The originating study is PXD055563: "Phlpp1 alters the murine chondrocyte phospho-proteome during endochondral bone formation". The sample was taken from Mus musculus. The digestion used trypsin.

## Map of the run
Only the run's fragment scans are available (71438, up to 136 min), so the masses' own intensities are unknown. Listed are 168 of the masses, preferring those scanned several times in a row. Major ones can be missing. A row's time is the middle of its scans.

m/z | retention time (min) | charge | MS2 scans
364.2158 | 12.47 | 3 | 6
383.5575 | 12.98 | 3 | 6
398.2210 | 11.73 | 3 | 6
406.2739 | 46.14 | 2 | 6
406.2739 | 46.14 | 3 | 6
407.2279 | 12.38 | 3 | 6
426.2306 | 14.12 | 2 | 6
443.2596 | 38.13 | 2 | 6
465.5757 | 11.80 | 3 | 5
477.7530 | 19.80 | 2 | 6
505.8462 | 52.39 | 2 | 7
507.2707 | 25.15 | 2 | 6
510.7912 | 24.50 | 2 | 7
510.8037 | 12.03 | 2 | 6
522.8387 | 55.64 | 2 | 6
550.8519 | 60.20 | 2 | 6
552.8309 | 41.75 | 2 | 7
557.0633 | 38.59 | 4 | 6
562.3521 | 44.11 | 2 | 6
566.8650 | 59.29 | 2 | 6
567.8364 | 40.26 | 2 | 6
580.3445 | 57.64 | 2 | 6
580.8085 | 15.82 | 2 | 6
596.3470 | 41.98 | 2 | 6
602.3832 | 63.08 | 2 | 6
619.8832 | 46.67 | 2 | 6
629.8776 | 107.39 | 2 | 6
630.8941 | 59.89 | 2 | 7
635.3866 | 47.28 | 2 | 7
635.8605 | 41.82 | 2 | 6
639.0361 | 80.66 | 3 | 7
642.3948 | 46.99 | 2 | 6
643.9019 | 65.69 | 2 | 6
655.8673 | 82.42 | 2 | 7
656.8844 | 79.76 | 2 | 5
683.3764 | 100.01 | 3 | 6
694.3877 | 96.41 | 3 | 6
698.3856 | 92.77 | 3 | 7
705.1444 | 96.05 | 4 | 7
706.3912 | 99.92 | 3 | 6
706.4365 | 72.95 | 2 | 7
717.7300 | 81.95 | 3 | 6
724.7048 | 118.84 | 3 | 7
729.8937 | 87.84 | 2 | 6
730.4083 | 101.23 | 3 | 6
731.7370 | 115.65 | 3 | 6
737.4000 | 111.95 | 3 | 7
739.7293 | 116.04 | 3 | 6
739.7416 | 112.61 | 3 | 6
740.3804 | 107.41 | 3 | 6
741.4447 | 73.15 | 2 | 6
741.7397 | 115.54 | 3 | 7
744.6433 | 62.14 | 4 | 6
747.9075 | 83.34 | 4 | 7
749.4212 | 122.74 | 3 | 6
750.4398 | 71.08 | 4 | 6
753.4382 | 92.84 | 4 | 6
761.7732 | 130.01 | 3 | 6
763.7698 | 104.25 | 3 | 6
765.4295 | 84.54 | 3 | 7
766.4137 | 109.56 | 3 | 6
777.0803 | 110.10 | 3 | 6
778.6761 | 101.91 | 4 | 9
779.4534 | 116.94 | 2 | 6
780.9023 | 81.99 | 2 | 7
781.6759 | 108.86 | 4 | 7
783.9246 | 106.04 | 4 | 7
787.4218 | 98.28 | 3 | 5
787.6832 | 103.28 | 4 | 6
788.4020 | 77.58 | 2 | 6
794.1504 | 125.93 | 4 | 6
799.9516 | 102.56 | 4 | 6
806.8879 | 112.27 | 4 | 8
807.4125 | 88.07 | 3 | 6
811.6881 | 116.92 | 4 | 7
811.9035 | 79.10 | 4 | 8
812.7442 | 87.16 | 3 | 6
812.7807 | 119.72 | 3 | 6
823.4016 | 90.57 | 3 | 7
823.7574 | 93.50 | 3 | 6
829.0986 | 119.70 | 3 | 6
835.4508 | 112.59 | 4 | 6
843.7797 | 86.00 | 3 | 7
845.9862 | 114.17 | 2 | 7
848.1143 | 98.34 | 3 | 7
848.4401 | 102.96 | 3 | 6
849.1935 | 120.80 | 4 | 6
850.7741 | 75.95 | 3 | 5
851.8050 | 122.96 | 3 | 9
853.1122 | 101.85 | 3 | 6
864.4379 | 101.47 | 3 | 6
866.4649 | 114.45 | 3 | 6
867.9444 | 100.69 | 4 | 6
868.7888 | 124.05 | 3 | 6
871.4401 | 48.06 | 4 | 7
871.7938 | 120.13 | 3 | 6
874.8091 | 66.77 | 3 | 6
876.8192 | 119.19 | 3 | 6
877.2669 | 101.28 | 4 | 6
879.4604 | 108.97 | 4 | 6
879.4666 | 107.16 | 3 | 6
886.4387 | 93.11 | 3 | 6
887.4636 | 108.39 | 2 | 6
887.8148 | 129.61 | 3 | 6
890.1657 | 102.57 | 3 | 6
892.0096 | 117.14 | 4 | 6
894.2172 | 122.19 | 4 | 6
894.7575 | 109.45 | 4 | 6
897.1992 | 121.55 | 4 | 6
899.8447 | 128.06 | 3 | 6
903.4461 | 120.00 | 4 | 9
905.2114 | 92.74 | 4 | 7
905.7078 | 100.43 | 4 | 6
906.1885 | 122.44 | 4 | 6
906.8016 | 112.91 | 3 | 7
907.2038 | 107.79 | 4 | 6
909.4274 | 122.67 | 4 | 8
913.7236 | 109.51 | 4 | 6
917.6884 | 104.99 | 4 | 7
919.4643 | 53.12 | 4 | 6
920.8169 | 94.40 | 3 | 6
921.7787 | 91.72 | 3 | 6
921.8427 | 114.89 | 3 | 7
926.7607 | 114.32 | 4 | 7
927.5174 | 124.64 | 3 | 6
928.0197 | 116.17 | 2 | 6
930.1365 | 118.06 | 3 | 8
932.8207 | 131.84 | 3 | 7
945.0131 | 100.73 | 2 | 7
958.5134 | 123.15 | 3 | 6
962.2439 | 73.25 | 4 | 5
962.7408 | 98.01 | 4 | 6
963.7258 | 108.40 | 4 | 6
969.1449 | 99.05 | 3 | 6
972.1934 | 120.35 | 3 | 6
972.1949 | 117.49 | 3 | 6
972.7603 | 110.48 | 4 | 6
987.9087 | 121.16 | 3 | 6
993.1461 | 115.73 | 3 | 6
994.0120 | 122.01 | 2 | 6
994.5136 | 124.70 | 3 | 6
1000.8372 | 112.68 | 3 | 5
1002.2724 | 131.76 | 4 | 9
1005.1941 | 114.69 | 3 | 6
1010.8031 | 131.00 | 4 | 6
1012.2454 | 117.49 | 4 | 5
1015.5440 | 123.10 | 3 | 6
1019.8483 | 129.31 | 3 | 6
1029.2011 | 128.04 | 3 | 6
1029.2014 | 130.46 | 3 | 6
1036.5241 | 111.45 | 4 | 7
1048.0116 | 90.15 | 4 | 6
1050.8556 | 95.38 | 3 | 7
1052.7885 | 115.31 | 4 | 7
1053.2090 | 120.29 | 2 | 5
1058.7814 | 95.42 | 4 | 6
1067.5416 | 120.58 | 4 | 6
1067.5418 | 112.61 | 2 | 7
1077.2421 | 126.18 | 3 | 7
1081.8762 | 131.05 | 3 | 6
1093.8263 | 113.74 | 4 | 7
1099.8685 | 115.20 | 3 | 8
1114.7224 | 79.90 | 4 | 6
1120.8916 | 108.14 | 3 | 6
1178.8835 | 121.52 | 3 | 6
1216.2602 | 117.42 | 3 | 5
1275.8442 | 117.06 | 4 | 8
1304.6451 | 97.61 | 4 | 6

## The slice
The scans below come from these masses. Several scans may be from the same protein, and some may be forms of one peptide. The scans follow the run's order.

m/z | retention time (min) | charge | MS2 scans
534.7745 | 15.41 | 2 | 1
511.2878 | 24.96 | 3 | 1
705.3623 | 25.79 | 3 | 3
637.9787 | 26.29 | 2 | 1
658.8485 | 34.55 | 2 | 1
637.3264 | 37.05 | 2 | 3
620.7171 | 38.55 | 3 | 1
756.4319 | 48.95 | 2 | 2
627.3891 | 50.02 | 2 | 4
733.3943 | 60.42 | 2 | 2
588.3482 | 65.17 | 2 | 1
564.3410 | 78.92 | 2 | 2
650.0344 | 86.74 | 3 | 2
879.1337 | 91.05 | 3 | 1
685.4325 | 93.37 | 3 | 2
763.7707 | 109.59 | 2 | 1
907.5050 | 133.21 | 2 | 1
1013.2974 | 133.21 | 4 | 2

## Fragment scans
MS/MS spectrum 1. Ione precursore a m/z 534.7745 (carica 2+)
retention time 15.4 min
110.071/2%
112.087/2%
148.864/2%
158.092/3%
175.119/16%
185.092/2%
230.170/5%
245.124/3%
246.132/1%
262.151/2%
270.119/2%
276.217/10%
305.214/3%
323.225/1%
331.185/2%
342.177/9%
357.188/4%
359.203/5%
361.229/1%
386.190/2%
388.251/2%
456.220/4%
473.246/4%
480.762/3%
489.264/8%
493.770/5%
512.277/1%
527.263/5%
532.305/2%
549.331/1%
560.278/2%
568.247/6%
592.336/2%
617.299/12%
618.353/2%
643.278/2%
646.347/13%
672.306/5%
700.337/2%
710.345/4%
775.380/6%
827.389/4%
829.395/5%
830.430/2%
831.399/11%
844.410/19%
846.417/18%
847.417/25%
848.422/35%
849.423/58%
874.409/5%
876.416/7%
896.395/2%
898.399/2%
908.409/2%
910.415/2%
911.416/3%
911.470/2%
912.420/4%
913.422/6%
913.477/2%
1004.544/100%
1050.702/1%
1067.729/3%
Putative IDs:
  [TMTpro]-M[Oxidation]GSNPSR (0.99)
Protein: Elongation factor G, mitochondrial (Gfm1, Q8K0D5)
Peak annotations:
112.087	R-NH3 immonium
158.092	y(1)-NH3
175.119	y(1)
245.124	y(2)-NH3
262.151	y(2)
305.214	tag ion
342.177	y(3)-NH3
359.203	y(3)
456.220	y(4)-NH3
473.246	y(4)
532.305	b(3)-CH4SO
560.278	y(5)
617.299	y(6)
646.347	b(4)-CH4SO
710.345	b(4)
830.430	b(6)-CH4SO
876.416	b(6)-H2O

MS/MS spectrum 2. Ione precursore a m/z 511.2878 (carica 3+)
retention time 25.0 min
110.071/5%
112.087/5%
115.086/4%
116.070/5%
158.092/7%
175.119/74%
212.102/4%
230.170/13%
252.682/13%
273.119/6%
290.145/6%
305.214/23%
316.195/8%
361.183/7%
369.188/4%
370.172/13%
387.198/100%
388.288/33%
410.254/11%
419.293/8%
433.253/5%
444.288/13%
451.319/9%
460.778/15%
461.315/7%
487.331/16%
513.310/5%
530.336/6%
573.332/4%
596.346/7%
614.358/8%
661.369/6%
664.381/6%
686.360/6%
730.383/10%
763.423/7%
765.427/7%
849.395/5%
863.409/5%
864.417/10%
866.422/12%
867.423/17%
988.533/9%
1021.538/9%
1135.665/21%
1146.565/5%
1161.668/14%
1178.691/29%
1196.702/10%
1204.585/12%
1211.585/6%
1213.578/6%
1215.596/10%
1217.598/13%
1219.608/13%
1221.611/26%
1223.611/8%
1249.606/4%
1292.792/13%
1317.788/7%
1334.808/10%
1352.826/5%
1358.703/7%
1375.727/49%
Putative IDs:
  [TMTpro]-RC[Trioxidation]TK[TMTpro]PDR (0.90)
Protein: Protein transport protein Sec61 subunit gamma (Sec61g, P60060)
Peak annotations:
112.087	R-NH3 immonium
158.092	y(1)-NH3
175.119	y(1)
273.119	y(2)-NH3
290.145	y(2)
305.214	tag ion
369.188	y(3)-H2O
370.172	y(3)-NH3
387.198	y(3)
410.254	y(4)++
460.778	y(5)++
461.315	b(1)
573.332	b(4)++

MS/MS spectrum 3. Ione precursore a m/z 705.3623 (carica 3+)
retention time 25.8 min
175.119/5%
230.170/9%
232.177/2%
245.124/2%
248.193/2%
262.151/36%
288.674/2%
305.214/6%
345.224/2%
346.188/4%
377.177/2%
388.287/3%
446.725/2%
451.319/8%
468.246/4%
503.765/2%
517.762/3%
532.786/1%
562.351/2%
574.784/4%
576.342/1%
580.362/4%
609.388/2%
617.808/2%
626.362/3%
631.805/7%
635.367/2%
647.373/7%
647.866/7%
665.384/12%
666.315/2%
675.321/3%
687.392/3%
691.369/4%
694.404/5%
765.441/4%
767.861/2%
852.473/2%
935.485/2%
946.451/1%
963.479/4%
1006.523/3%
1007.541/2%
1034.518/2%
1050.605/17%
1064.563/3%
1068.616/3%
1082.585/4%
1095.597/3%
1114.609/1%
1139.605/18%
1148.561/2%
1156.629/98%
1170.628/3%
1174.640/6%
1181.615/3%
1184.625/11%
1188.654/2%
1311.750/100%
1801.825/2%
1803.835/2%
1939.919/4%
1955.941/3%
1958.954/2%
Putative IDs:
  [TMTpro]-RDDNSAANNSANEK[TMTpro] (0.90)
Protein: Eukaryotic translation initiation factor 4 gamma 2 (Eif4g2, Q62448)
Peak annotations:
288.674	b(2)++
305.214	tag ion
346.188	b(3)++
446.725	b(5)++
451.319	y(1)
517.762	b(7)++
562.351	y(2)-H2O
574.784	b(8)++
576.342	b(2)
580.362	y(2)
631.805	b(9)++
666.315	b(10)-H2O++
675.321	b(10)++
691.369	b(3)
694.404	y(3)
765.441	y(4)
767.861	b(12)++
852.473	y(5)
935.485	a(6)
946.451	b(6)-NH3
963.479	b(6)
1006.523	a(7)
1034.518	b(7)
1148.561	b(8)

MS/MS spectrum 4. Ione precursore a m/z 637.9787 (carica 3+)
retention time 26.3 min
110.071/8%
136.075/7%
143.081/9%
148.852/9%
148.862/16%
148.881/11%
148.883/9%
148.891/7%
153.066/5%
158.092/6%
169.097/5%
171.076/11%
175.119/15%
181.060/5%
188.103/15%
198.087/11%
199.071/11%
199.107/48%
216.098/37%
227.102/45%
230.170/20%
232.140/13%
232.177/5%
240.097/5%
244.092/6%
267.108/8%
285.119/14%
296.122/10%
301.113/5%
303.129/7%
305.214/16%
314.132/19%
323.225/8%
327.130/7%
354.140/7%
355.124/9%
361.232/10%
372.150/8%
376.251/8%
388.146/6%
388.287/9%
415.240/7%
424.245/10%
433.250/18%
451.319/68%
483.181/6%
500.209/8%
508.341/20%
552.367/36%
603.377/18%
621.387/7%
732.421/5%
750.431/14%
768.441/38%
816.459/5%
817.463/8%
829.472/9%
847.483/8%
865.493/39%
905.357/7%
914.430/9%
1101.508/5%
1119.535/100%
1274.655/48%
Putative IDs:
  NTSSQSQGDAAPESTK[TMTpro] (0.90)
Protein: Kinetochore-associated protein 1 (Kntc1, Q8C3Y4)
Peak annotations:
188.103	a(2)
198.087	b(2)-H2O
199.071	b(2)-NH3
216.098	b(2)
244.092	int GDA
285.119	b(3)-H2O
296.122	int PES-H2O
301.113	int QGD
303.129	b(3)
305.214	tag ion
314.132	int PES
372.150	b(4)-H2O
388.146	int SQGD
424.245	y(5)-H2O++
433.250	y(5)++
451.319	y(1)
500.209	b(5)-H2O
552.367	y(2)
621.387	y(3)-H2O
750.431	y(4)-H2O
768.441	y(4)
847.483	y(5)-H2O
865.493	y(5)
905.357	b(9)

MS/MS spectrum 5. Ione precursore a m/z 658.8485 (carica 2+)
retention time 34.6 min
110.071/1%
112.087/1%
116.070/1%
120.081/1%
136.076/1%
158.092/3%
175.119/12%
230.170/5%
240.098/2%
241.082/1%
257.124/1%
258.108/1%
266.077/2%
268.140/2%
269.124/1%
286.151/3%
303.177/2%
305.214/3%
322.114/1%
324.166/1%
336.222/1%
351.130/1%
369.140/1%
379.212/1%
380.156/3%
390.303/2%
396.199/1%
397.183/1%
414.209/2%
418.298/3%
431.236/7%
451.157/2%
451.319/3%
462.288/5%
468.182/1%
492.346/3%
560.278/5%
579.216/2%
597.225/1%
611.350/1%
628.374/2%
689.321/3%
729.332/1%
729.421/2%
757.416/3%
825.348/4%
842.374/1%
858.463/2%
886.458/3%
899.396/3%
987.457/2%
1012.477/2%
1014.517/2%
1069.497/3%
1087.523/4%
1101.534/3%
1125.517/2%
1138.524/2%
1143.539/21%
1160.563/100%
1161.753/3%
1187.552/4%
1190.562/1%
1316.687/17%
Putative IDs:
  [TMTpro]-LGH[Oxidation]EEQQR (0.90)
Protein: Reticulocalbin-2 (Rcn2, Q8BP92)
Peak annotations:
110.071	H immonium
112.087	R-NH3 immonium
158.092	y(1)-NH3
175.119	y(1)
286.151	y(2)-NH3
303.177	y(2)
305.214	tag ion
379.212	b(4)++
390.303	a(1)
414.209	y(3)-NH3
418.298	b(1)
431.236	y(3)
560.278	y(4)
628.374	b(3)
689.321	y(5)
729.421	a(4)
757.416	b(4)
825.348	y(6)-NH3
842.374	y(6)
858.463	a(5)
886.458	b(5)
899.396	y(7)
1014.517	b(6)
1316.687	parent

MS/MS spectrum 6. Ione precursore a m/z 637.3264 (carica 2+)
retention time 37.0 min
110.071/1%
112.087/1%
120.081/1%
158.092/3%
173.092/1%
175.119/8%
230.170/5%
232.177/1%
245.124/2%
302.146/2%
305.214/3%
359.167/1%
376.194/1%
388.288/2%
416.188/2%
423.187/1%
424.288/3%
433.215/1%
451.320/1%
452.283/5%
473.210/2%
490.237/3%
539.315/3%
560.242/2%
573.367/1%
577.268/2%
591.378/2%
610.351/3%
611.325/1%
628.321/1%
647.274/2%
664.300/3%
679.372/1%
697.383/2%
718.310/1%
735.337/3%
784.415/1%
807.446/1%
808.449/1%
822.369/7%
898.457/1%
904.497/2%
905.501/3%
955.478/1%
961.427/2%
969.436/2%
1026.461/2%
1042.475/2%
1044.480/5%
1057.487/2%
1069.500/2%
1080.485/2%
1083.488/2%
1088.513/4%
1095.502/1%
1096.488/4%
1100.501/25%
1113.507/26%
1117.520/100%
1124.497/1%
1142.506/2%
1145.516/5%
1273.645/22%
Putative IDs:
  [TMTpro]-FSASSGGGGSR (0.99)
Protein: Eukaryotic translation initiation factor 4 gamma 2 (Eif4g2, Q62448)
Peak annotations:
112.087	R-NH3 immonium
120.081	F immonium
158.092	y(1)-NH3
175.119	y(1)
245.124	y(2)-NH3
302.146	y(3)-NH3
305.214	tag ion
359.167	y(4)-NH3
376.194	y(4)
416.188	y(5)-NH3
424.288	a(1)
433.215	y(5)
452.283	b(1)
473.210	y(6)-NH3
490.237	y(6)
539.315	b(2)
560.242	y(7)-NH3
577.268	y(7)
610.351	b(3)
628.321	parent-H2O++
647.274	y(8)-NH3
664.300	y(8)
679.372	b(4)-H2O
697.383	b(4)
718.310	y(9)-NH3
735.337	y(9)
784.415	b(5)
822.369	y(10)
898.457	b(7)
955.478	b(8)
1273.645	parent

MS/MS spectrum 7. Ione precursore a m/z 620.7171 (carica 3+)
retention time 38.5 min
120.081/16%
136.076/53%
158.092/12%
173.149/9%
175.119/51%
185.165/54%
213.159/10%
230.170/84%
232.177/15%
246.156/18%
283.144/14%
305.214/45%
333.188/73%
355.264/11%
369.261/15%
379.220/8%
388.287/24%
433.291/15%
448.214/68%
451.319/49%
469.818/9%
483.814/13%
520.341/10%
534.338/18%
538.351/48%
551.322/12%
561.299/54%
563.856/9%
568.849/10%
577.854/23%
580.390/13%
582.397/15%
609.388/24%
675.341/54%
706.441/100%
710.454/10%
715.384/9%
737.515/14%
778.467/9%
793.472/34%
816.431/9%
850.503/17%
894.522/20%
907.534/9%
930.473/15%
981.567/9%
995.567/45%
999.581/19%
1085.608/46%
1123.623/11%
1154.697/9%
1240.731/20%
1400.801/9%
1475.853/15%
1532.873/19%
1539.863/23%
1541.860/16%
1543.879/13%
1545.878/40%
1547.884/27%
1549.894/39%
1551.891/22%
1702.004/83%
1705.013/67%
Putative IDs:
  [TMTpro]-K[TMTpro]QTTSPASK[TMTpro] (0.99)
Protein: Nucleolar transcription factor 1 (Ubtf, P25976)
Peak annotations:
305.214	tag ion
369.261	b(1)++
433.291	b(2)++
451.319	y(1)
483.814	b(3)++
520.341	y(2)-H2O
534.338	b(4)++
538.351	y(2)
568.849	b(5)-H2O++
577.854	b(5)++
609.388	y(3)
706.441	y(4)
737.515	b(1)
793.472	y(5)
894.522	y(6)
995.567	y(7)
1123.623	y(8)
1154.697	b(5)

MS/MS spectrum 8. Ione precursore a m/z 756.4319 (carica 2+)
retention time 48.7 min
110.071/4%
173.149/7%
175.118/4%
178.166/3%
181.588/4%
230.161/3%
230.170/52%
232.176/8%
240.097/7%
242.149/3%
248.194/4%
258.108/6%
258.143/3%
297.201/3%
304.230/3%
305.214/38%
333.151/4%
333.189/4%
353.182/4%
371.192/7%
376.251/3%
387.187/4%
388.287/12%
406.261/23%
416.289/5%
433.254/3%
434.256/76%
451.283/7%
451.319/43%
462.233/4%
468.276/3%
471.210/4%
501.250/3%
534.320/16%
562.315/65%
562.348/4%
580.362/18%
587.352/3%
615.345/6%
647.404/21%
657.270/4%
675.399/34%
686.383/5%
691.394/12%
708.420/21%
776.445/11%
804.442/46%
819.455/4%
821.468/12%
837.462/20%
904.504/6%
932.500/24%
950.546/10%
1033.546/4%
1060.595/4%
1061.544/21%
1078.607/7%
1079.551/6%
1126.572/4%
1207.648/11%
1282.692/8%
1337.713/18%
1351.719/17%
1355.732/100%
Putative IDs:
  [TMTpro]-EQLEQEK[TMTpro] (0.99)
Protein: Eukaryotic translation initiation factor 4 gamma 2 (Eif4g2, Q62448)
Peak annotations:
240.097	int EQ-H2O
242.149	int QL
258.108	int EQ
305.214	tag ion
353.182	int QLE-H2O
371.192	int QLE
406.261	a(1)
434.256	b(1)
451.319	y(1)
534.320	a(2)
562.315	b(2)
562.348	y(2)-H2O
580.362	y(2)
647.404	a(3)
675.399	b(3)
691.394	y(3)-NH3
708.420	y(3)
776.445	a(4)
804.442	b(4)
819.455	y(4)-H2O
837.462	y(4)
904.504	a(5)
932.500	b(5)
950.546	y(5)
1033.546	a(6)
1060.595	y(6)-H2O
1061.544	b(6)
1078.607	y(6)

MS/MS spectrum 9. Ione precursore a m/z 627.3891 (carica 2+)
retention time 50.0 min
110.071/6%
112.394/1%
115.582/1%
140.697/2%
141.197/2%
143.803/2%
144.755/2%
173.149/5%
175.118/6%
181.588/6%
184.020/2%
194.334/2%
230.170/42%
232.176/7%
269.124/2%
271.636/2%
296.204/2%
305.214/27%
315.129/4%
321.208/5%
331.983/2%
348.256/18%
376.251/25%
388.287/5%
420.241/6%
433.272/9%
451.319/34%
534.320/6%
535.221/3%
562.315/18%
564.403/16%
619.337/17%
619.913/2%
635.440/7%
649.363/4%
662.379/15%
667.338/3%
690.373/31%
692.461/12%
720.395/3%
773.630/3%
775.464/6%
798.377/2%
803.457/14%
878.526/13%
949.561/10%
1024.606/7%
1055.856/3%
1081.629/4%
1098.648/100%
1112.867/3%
Putative IDs:
  [TMTpro]-AGEGALK[TMTpro] (0.99)
Protein: Elongation factor G, mitochondrial (Gfm1, Q8K0D5)
Peak annotations:
305.214	tag ion
315.129	int GEGA
348.256	a(1)
376.251	b(1)
433.272	b(2)
451.319	y(1)
534.320	a(3)
562.315	b(3)
564.403	y(2)
619.337	b(4)
635.440	y(3)
662.379	a(5)
690.373	b(5)
692.461	y(4)
775.464	a(6)
803.457	b(6)
878.526	y(6)

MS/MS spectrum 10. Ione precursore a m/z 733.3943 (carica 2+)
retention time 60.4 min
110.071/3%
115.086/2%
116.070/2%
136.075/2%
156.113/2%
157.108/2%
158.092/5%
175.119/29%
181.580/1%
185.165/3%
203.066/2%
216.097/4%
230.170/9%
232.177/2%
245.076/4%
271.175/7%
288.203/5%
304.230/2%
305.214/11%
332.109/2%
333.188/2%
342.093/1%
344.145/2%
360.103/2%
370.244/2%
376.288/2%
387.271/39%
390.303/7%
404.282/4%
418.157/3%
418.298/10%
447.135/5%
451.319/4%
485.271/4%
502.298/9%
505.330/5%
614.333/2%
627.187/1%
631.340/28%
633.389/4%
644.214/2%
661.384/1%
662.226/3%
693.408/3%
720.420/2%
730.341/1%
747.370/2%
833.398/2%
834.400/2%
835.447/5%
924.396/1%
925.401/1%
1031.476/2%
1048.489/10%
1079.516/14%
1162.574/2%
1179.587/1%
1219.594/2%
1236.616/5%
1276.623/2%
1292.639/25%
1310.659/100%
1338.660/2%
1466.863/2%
Putative IDs:
  [TMTpro]-LSQSDEDVIR (0.99)
Protein: WD repeat-containing protein 26 (Wdr26, Q8C6G8)
Peak annotations:
157.108	y(1)-H2O
158.092	y(1)-NH3
175.119	y(1)
203.066	int SD
216.097	int SQ
245.076	int DE
271.175	y(2)-NH3
288.203	y(2)
305.214	tag ion
332.109	int SDE
342.093	int DED-H2O
344.145	int EDV
360.103	int DED
370.244	y(3)-NH3
387.271	y(3)
390.303	a(1)
418.157	int SQSD
418.298	b(1)
447.135	int SDED
485.271	y(4)-NH3
502.298	y(4)
505.330	b(2)
631.340	y(5)
633.389	b(3)
720.420	b(4)
833.398	y(7)
835.447	b(5)
1048.489	y(9)
1079.516	b(7)

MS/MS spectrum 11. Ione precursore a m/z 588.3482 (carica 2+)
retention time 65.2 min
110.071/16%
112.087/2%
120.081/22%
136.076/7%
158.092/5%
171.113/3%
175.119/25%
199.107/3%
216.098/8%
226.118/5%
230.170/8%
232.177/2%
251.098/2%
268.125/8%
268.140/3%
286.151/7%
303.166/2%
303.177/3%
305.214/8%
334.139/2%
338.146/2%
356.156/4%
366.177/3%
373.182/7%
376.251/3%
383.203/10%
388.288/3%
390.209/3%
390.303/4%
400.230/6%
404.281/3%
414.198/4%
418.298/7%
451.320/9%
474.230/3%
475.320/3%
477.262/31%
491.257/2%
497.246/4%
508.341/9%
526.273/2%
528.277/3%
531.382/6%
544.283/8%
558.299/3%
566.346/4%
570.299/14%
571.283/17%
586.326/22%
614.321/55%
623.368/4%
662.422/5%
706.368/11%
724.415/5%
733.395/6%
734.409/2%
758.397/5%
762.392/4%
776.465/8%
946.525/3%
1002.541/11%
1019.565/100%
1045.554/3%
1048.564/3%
Putative IDs:
  [TMTpro]-ILMNPQR (0.99)
Protein: Elongation factor G, mitochondrial (Gfm1, Q8K0D5)
Peak annotations:
112.087	R-NH3 immonium
158.092	y(1)-NH3
175.119	y(1)
286.151	y(2)-NH3
303.177	y(2)
305.214	tag ion
383.203	y(3)-NH3
390.303	a(1)
400.230	y(3)
418.298	b(1)
497.246	y(4)-NH3
531.382	b(2)
662.422	b(3)
758.397	y(6)
776.465	b(4)

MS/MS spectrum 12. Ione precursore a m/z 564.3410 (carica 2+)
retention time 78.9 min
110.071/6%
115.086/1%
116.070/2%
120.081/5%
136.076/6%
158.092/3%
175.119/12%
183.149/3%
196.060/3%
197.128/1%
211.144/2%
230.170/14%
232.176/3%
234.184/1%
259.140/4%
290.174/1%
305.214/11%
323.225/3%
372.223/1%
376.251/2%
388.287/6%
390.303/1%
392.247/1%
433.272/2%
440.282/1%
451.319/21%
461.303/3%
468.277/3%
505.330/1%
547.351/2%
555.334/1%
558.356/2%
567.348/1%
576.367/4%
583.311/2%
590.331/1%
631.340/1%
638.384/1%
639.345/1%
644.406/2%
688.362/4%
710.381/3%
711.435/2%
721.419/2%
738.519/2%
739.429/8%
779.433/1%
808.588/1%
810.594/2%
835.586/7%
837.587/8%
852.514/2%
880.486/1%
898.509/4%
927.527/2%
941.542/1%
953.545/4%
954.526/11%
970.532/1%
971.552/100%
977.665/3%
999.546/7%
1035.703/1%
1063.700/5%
Putative IDs:
  [TMTpro]-LASYLTR (0.99)
Peak annotations:
136.076	Y immonium
158.092	y(1)-NH3
175.119	y(1)
259.140	y(2)-NH3
305.214	tag ion
372.223	y(3)-NH3
390.303	a(1)
555.334	parent-H2O++
558.356	b(3)-H2O
576.367	b(3)
639.345	y(5)
710.381	y(6)
711.435	a(4)
721.419	b(4)-H2O
739.429	b(4)
852.514	b(5)

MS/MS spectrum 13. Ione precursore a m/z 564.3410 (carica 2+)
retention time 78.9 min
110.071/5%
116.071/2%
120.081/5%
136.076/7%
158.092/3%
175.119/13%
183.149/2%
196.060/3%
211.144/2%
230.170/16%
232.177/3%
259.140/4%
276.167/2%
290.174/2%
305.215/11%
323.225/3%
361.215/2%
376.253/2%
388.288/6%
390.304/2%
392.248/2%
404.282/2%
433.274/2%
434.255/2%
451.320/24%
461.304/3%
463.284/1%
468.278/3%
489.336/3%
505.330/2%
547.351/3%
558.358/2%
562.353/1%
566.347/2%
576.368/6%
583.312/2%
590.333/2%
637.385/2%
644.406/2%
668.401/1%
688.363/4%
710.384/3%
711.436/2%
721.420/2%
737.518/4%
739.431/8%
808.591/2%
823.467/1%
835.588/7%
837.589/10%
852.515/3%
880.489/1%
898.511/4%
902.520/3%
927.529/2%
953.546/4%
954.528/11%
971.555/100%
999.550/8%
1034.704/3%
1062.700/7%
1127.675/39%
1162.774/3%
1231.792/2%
The same precursor as scan 12 and at about the same time. Recurring here: scan 12's b(3), b(4), b(5), y(1) and y(6).
Putative IDs:
  [TMTpro]-LASYLTR (0.99)
Peak annotations:
136.076	Y immonium
158.092	y(1)-NH3
175.119	y(1)
259.140	y(2)-NH3
276.167	y(2)
305.215	tag ion
390.304	a(1)
489.336	b(2)
558.358	b(3)-H2O
576.368	b(3)
710.384	y(6)
711.436	a(4)
721.420	b(4)-H2O
739.431	b(4)
852.515	b(5)
1127.675	parent

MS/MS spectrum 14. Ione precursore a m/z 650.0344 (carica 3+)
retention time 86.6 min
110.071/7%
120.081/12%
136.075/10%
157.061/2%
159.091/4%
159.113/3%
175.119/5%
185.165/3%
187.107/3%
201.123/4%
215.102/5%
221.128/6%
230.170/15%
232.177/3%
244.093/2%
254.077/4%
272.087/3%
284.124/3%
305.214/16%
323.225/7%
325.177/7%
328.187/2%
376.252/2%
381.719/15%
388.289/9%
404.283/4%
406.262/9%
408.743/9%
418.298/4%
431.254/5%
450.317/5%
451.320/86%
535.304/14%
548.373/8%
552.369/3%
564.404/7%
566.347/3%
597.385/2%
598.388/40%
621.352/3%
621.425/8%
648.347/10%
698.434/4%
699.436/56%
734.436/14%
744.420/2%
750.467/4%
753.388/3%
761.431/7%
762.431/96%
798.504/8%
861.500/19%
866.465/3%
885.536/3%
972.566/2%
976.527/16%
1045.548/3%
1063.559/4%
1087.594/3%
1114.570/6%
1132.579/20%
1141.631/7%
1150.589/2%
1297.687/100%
Putative IDs:
  [TMTpro]-TENLVDSSVTFK[TMTpro] (0.99)
Protein: Vesicle-associated membrane protein 7 (Vamp7, P70280)
Peak annotations:
120.081	F immonium
159.113	int SV-CO
187.107	int SV
201.123	int VT
215.102	int VD
244.093	int EN
305.214	tag ion
328.187	int LVD
406.262	b(1)
451.320	y(1)
535.304	b(2)
598.388	y(2)
621.352	a(3)
699.436	y(3)
734.436	a(4)
744.420	b(4)-H2O
762.431	b(4)
798.504	y(4)
861.500	b(5)
885.536	y(5)
972.566	y(6)
976.527	b(6)
1045.548	b(7)-H2O
1063.559	b(7)
1087.594	y(7)
1132.579	b(8)-H2O
1150.589	b(8)

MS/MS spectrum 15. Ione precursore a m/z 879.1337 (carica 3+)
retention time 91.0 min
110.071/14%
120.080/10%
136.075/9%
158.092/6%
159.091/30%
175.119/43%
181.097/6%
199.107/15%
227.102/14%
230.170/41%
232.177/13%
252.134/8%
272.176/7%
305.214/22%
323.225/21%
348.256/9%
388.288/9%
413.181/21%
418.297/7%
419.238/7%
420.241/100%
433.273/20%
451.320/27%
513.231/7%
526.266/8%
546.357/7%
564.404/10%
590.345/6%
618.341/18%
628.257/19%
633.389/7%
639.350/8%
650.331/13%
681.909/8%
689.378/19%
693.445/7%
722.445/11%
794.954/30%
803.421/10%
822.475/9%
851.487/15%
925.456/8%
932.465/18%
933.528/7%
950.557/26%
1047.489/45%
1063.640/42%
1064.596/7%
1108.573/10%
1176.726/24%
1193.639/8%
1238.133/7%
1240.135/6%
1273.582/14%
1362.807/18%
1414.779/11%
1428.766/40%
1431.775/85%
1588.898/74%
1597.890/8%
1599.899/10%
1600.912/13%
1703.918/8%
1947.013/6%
Putative IDs:
  [TMTpro]-DPTANEDPEWILVEK[TMTpro]DR (0.99)
Protein: Reticulocalbin-2 (Rcn2, Q8BP92)
Peak annotations:
158.092	y(1)-NH3
159.091	W immonium
175.119	y(1)
181.097	int PT-H2O
199.107	int PT
227.102	int PE
305.214	tag ion
413.181	int PEW
420.241	b(1)
513.231	int PTANE
526.266	int PEWI
590.345	a(3)
618.341	b(3)
628.257	int PTANED
639.350	int PEWIL
681.909	y(8)++
689.378	b(4)
722.445	y(3)
794.954	y(10)++
803.421	b(5)
851.487	y(4)
932.465	b(6)
933.528	y(5)-NH3
950.557	y(5)
1047.489	b(7)
1063.640	y(6)
1108.573	y(16)++
1176.726	y(7)
1273.582	b(9)
1362.807	y(8)
1588.898	y(10)
1703.918	y(11)
1947.013	y(13)

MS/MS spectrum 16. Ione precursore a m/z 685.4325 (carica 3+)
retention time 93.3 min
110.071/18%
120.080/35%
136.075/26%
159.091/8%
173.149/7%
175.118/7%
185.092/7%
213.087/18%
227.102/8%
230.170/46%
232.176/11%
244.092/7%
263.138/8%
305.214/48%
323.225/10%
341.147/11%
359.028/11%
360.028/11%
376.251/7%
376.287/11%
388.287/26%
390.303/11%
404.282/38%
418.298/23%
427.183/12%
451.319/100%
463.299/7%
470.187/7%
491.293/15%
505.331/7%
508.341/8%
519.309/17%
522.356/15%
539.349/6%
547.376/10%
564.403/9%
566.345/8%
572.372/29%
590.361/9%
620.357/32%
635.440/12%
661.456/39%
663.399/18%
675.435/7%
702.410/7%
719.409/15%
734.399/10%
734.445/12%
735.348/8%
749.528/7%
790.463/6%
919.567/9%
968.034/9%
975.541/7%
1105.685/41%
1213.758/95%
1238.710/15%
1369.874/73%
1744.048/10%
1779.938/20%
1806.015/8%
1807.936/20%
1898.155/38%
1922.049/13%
Putative IDs:
  [TMTpro]-WVELEK[TMTpro]PLK[TMTpro] (0.99)
Protein: Tyrosine-protein phosphatase non-receptor type 14 (Ptpn14, Q62130)
Peak annotations:
159.091	W immonium
305.214	tag ion
451.319	y(1)
463.299	a(1)
491.293	b(1)
564.403	y(2)
590.361	b(2)
661.456	y(3)
719.409	b(3)

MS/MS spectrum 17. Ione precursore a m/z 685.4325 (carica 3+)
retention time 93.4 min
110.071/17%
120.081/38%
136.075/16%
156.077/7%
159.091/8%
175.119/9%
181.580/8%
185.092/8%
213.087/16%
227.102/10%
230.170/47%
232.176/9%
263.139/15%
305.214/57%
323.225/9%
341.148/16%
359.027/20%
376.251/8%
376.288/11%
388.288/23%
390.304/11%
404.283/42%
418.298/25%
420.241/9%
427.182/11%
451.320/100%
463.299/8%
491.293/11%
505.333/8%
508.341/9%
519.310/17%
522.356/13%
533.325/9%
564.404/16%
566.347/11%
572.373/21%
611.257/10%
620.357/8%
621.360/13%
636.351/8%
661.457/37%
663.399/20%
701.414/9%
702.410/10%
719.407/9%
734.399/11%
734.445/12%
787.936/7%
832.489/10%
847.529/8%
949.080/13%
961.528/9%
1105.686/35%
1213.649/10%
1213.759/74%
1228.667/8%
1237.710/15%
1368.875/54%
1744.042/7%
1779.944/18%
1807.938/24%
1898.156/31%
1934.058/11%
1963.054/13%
The same precursor as scan 16 and at about the same time. The peaks in common include that scan's b(1), b(3), y(1), y(2) and y(3).
Putative IDs:
  [TMTpro]-WVELEK[TMTpro]PLK[TMTpro] (0.99)
Protein: Tyrosine-protein phosphatase non-receptor type 14 (Ptpn14, Q62130)
Peak annotations:
159.091	W immonium
305.214	tag ion
451.320	y(1)
463.299	a(1)
491.293	b(1)
564.404	y(2)
661.457	y(3)
719.407	b(3)
832.489	b(4)
961.528	b(5)

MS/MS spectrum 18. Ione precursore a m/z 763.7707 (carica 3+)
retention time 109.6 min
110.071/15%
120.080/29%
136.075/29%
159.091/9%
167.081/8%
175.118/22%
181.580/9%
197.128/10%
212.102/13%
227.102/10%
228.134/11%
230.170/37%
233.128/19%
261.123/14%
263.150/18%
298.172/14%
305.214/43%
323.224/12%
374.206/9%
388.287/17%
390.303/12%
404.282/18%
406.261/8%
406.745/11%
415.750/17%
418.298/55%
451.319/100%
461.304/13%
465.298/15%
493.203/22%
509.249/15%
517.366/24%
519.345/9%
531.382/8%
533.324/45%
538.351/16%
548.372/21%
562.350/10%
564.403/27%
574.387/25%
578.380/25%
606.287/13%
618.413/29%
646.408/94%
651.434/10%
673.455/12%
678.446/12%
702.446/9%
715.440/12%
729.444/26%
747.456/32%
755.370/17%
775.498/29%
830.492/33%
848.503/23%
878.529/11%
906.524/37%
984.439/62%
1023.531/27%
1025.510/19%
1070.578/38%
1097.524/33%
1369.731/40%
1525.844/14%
Putative IDs:
  [TMTpro]-TLVEM[Oxidation]EPYLLELSK[TMTpro] (0.99)
Protein: Diphthine--ammonia ligase (Dph6, Q9CQ28)
Peak annotations:
136.075	Y immonium
305.214	tag ion
374.206	int PYL
406.261	b(1)
451.319	y(1)
519.345	b(2)
538.351	y(2)
618.413	b(3)
651.434	y(3)
729.444	b(4)-H2O
747.456	b(4)
830.492	b(5)-CH4SO
1023.531	b(6)

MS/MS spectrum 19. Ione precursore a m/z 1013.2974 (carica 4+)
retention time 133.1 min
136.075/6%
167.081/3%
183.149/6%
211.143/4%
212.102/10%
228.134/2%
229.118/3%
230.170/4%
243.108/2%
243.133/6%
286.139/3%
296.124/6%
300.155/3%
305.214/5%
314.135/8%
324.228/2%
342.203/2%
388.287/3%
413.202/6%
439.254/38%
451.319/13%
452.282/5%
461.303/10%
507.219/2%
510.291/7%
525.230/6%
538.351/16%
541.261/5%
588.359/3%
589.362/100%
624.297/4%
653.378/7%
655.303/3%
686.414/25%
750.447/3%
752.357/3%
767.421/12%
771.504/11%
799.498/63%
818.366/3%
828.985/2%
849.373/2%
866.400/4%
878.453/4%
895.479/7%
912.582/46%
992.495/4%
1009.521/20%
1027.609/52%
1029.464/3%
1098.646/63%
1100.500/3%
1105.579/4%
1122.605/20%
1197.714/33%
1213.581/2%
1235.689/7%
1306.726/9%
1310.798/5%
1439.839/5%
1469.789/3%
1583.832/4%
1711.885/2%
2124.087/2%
Putative IDs:
  [TMTpro]-GVQPLLDAVLEYLPNPSEVQNYAILNQNDSK[TMTpro] (0.99)
Protein: Elongation factor G, mitochondrial (Gfm1, Q8K0D5)
Peak annotations:
136.075	Y immonium
183.149	int PL-CO
211.143	int PL
212.102	int PN
228.134	int VQ
229.118	int LD
243.108	int QN
243.133	int LE
286.139	int DAV
296.124	int PSE-H2O
300.155	int LDA
305.214	tag ion
314.135	int PSE
324.228	int PLL
342.203	int LLD
413.202	int PSEV
439.254	int PLLD
451.319	y(1)
461.303	b(2)
510.291	int PLLDA
525.230	int PNPSE
538.351	y(2)
541.261	int PSEVQ
589.362	b(3)
624.297	int PNPSEV
653.378	y(3)
655.303	int PSEVQN
686.414	b(4)
767.421	y(4)
771.504	a(5)
799.498	b(5)
878.453	y(5)-NH3
895.479	y(5)
912.582	b(6)
992.495	y(6)-NH3
1009.521	y(6)
1027.609	b(7)
1098.646	b(8)
1105.579	y(7)-NH3
1122.605	y(7)
1197.714	b(9)
1235.689	y(8)
1306.726	y(9)
1310.798	b(10)
1439.839	b(11)
1469.789	y(10)
1583.832	y(11)
1711.885	y(12)
2124.087	y(16)

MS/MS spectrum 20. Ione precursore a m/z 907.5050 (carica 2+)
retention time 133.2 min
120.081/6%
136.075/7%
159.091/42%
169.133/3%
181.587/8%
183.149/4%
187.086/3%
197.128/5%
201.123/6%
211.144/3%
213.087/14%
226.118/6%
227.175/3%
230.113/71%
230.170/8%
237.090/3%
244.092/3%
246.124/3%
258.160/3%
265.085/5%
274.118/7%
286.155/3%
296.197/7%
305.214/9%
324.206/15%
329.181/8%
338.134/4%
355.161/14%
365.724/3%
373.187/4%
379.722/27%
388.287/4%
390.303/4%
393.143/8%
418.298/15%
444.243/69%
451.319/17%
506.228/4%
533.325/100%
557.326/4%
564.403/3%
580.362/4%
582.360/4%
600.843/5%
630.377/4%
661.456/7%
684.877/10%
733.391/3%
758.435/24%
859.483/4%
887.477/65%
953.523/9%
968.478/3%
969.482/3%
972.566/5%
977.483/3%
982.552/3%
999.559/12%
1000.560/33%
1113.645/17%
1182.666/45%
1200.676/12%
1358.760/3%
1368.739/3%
Putative IDs:
  [TMTpro]-LDPQELLSWVVPN (0.99)
Protein: Reticulocalbin-2 (Rcn2, Q8BP92)
Peak annotations:
159.091	W immonium
169.133	int VP-CO
197.128	int VP
201.123	int LS
213.087	y(2)-NH3
226.118	int PQ
227.175	int LL
230.113	y(2)
246.124	int SW-CO
258.160	int WV-CO
274.118	int SW
286.155	int WV
296.197	int VVP
305.214	tag ion
329.181	y(3)
355.161	int PQE
373.187	int SWV
390.303	a(1)
418.298	b(1)
533.325	b(2)
630.377	b(3)
758.435	b(4)
859.483	a(5)
887.477	b(5)
972.566	a(6)
982.552	b(6)-H2O
1000.560	b(6)
1113.645	b(7)
1182.666	b(8)-H2O
1200.676	b(8)
1368.739	b(9)-H2O

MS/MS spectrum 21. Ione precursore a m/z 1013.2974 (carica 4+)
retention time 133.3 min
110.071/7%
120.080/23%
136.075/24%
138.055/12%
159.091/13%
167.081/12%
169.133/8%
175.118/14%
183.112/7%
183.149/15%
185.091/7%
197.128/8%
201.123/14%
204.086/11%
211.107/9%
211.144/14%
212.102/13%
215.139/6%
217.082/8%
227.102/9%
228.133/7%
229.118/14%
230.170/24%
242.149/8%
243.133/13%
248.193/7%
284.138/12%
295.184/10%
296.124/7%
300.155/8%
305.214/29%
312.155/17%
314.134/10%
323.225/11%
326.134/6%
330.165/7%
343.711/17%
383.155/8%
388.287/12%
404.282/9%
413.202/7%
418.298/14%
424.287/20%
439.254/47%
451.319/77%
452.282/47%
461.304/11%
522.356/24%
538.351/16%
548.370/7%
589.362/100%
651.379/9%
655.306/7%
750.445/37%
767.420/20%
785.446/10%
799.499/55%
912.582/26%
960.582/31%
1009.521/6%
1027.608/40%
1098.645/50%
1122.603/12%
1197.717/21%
Same precursor as scan 19 and at about the same time. The peaks in common include scan 19's b(7), b(8), b(9), y(1), y(2), y(4), y(6) and y(7).
Putative IDs:
  [TMTpro]-GVQPLLDAVLEYLPNPSEVQNYAILNQNDSK[TMTpro] (0.90)
Protein: Elongation factor G, mitochondrial (Gfm1, Q8K0D5)
Peak annotations:
136.075	Y immonium
296.124	int PSE-H2O
300.155	int LDA
305.214	tag ion
314.134	int PSE
413.202	int PSEV
439.254	int PLLD
451.319	y(1)
461.304	b(2)
538.351	y(2)
589.362	b(3)
655.306	int PSEVQN
767.420	y(4)
799.499	b(5)
912.582	b(6)
1009.521	y(6)
1027.608	b(7)
1098.645	b(8)
1122.603	y(7)
1197.717	b(9)

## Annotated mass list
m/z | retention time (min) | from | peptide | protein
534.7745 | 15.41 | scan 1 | [TMTpro]-M[Oxidation]GSNPSR | Gfm1
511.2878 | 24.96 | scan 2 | [TMTpro]-RC[Trioxidation]TK[TMTpro]PDR | Sec61g
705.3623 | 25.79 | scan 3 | [TMTpro]-RDDNSAANNSANEK[TMTpro] | Eif4g2
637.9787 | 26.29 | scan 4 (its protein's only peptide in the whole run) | NTSSQSQGDAAPESTK[TMTpro] | Kntc1 (rests on one peptide)
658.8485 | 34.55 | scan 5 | [TMTpro]-LGH[Oxidation]EEQQR | Rcn2
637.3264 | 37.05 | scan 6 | [TMTpro]-FSASSGGGGSR | Eif4g2
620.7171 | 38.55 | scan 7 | [TMTpro]-K[TMTpro]QTTSPASK[TMTpro] | Ubtf
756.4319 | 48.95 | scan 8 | [TMTpro]-EQLEQEK[TMTpro] | Eif4g2
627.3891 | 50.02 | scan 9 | [TMTpro]-AGEGALK[TMTpro] | Gfm1
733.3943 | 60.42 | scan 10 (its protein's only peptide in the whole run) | [TMTpro]-LSQSDEDVIR | Wdr26 (rests on one peptide)
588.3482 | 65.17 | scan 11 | [TMTpro]-ILMNPQR | Gfm1
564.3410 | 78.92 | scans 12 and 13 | [TMTpro]-LASYLTR | -
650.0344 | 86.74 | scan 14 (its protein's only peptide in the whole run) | [TMTpro]-TENLVDSSVTFK[TMTpro] | Vamp7 (rests on one peptide)
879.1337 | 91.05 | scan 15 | [TMTpro]-DPTANEDPEWILVEK[TMTpro]DR | Rcn2
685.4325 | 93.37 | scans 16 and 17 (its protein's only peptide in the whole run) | [TMTpro]-WVELEK[TMTpro]PLK[TMTpro] | Ptpn14 (rests on one peptide)
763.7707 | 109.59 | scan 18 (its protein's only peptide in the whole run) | [TMTpro]-TLVEM[Oxidation]EPYLLELSK[TMTpro] | Dph6 (rests on one peptide)
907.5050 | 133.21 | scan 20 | [TMTpro]-LDPQELLSWVVPN | Rcn2
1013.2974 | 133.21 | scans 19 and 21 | [TMTpro]-GVQPLLDAVLEYLPNPSEVQNYAILNQNDSK[TMTpro] | Gfm1

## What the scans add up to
- Scans 1, 9, 11, 19 and 21: 4 peptides of Elongation factor G, mitochondrial (Gfm1, Q8K0D5). These scans cover residues 180-186, 306-336, 341-347 and 629-635 of its 751 residues.
- Scans 3, 6 and 8: 3 peptides of Eukaryotic translation initiation factor 4 gamma 2 (Eif4g2, Q62448). These scans cover residues 13-23, 58-71 and 799-805 of its 906 residues.
- Scans 5, 15 and 20: 3 peptides of Reticulocalbin-2 (Rcn2, Q8BP92). These scans cover residues 60-67, 221-237 and 250-262 of its 320 residues.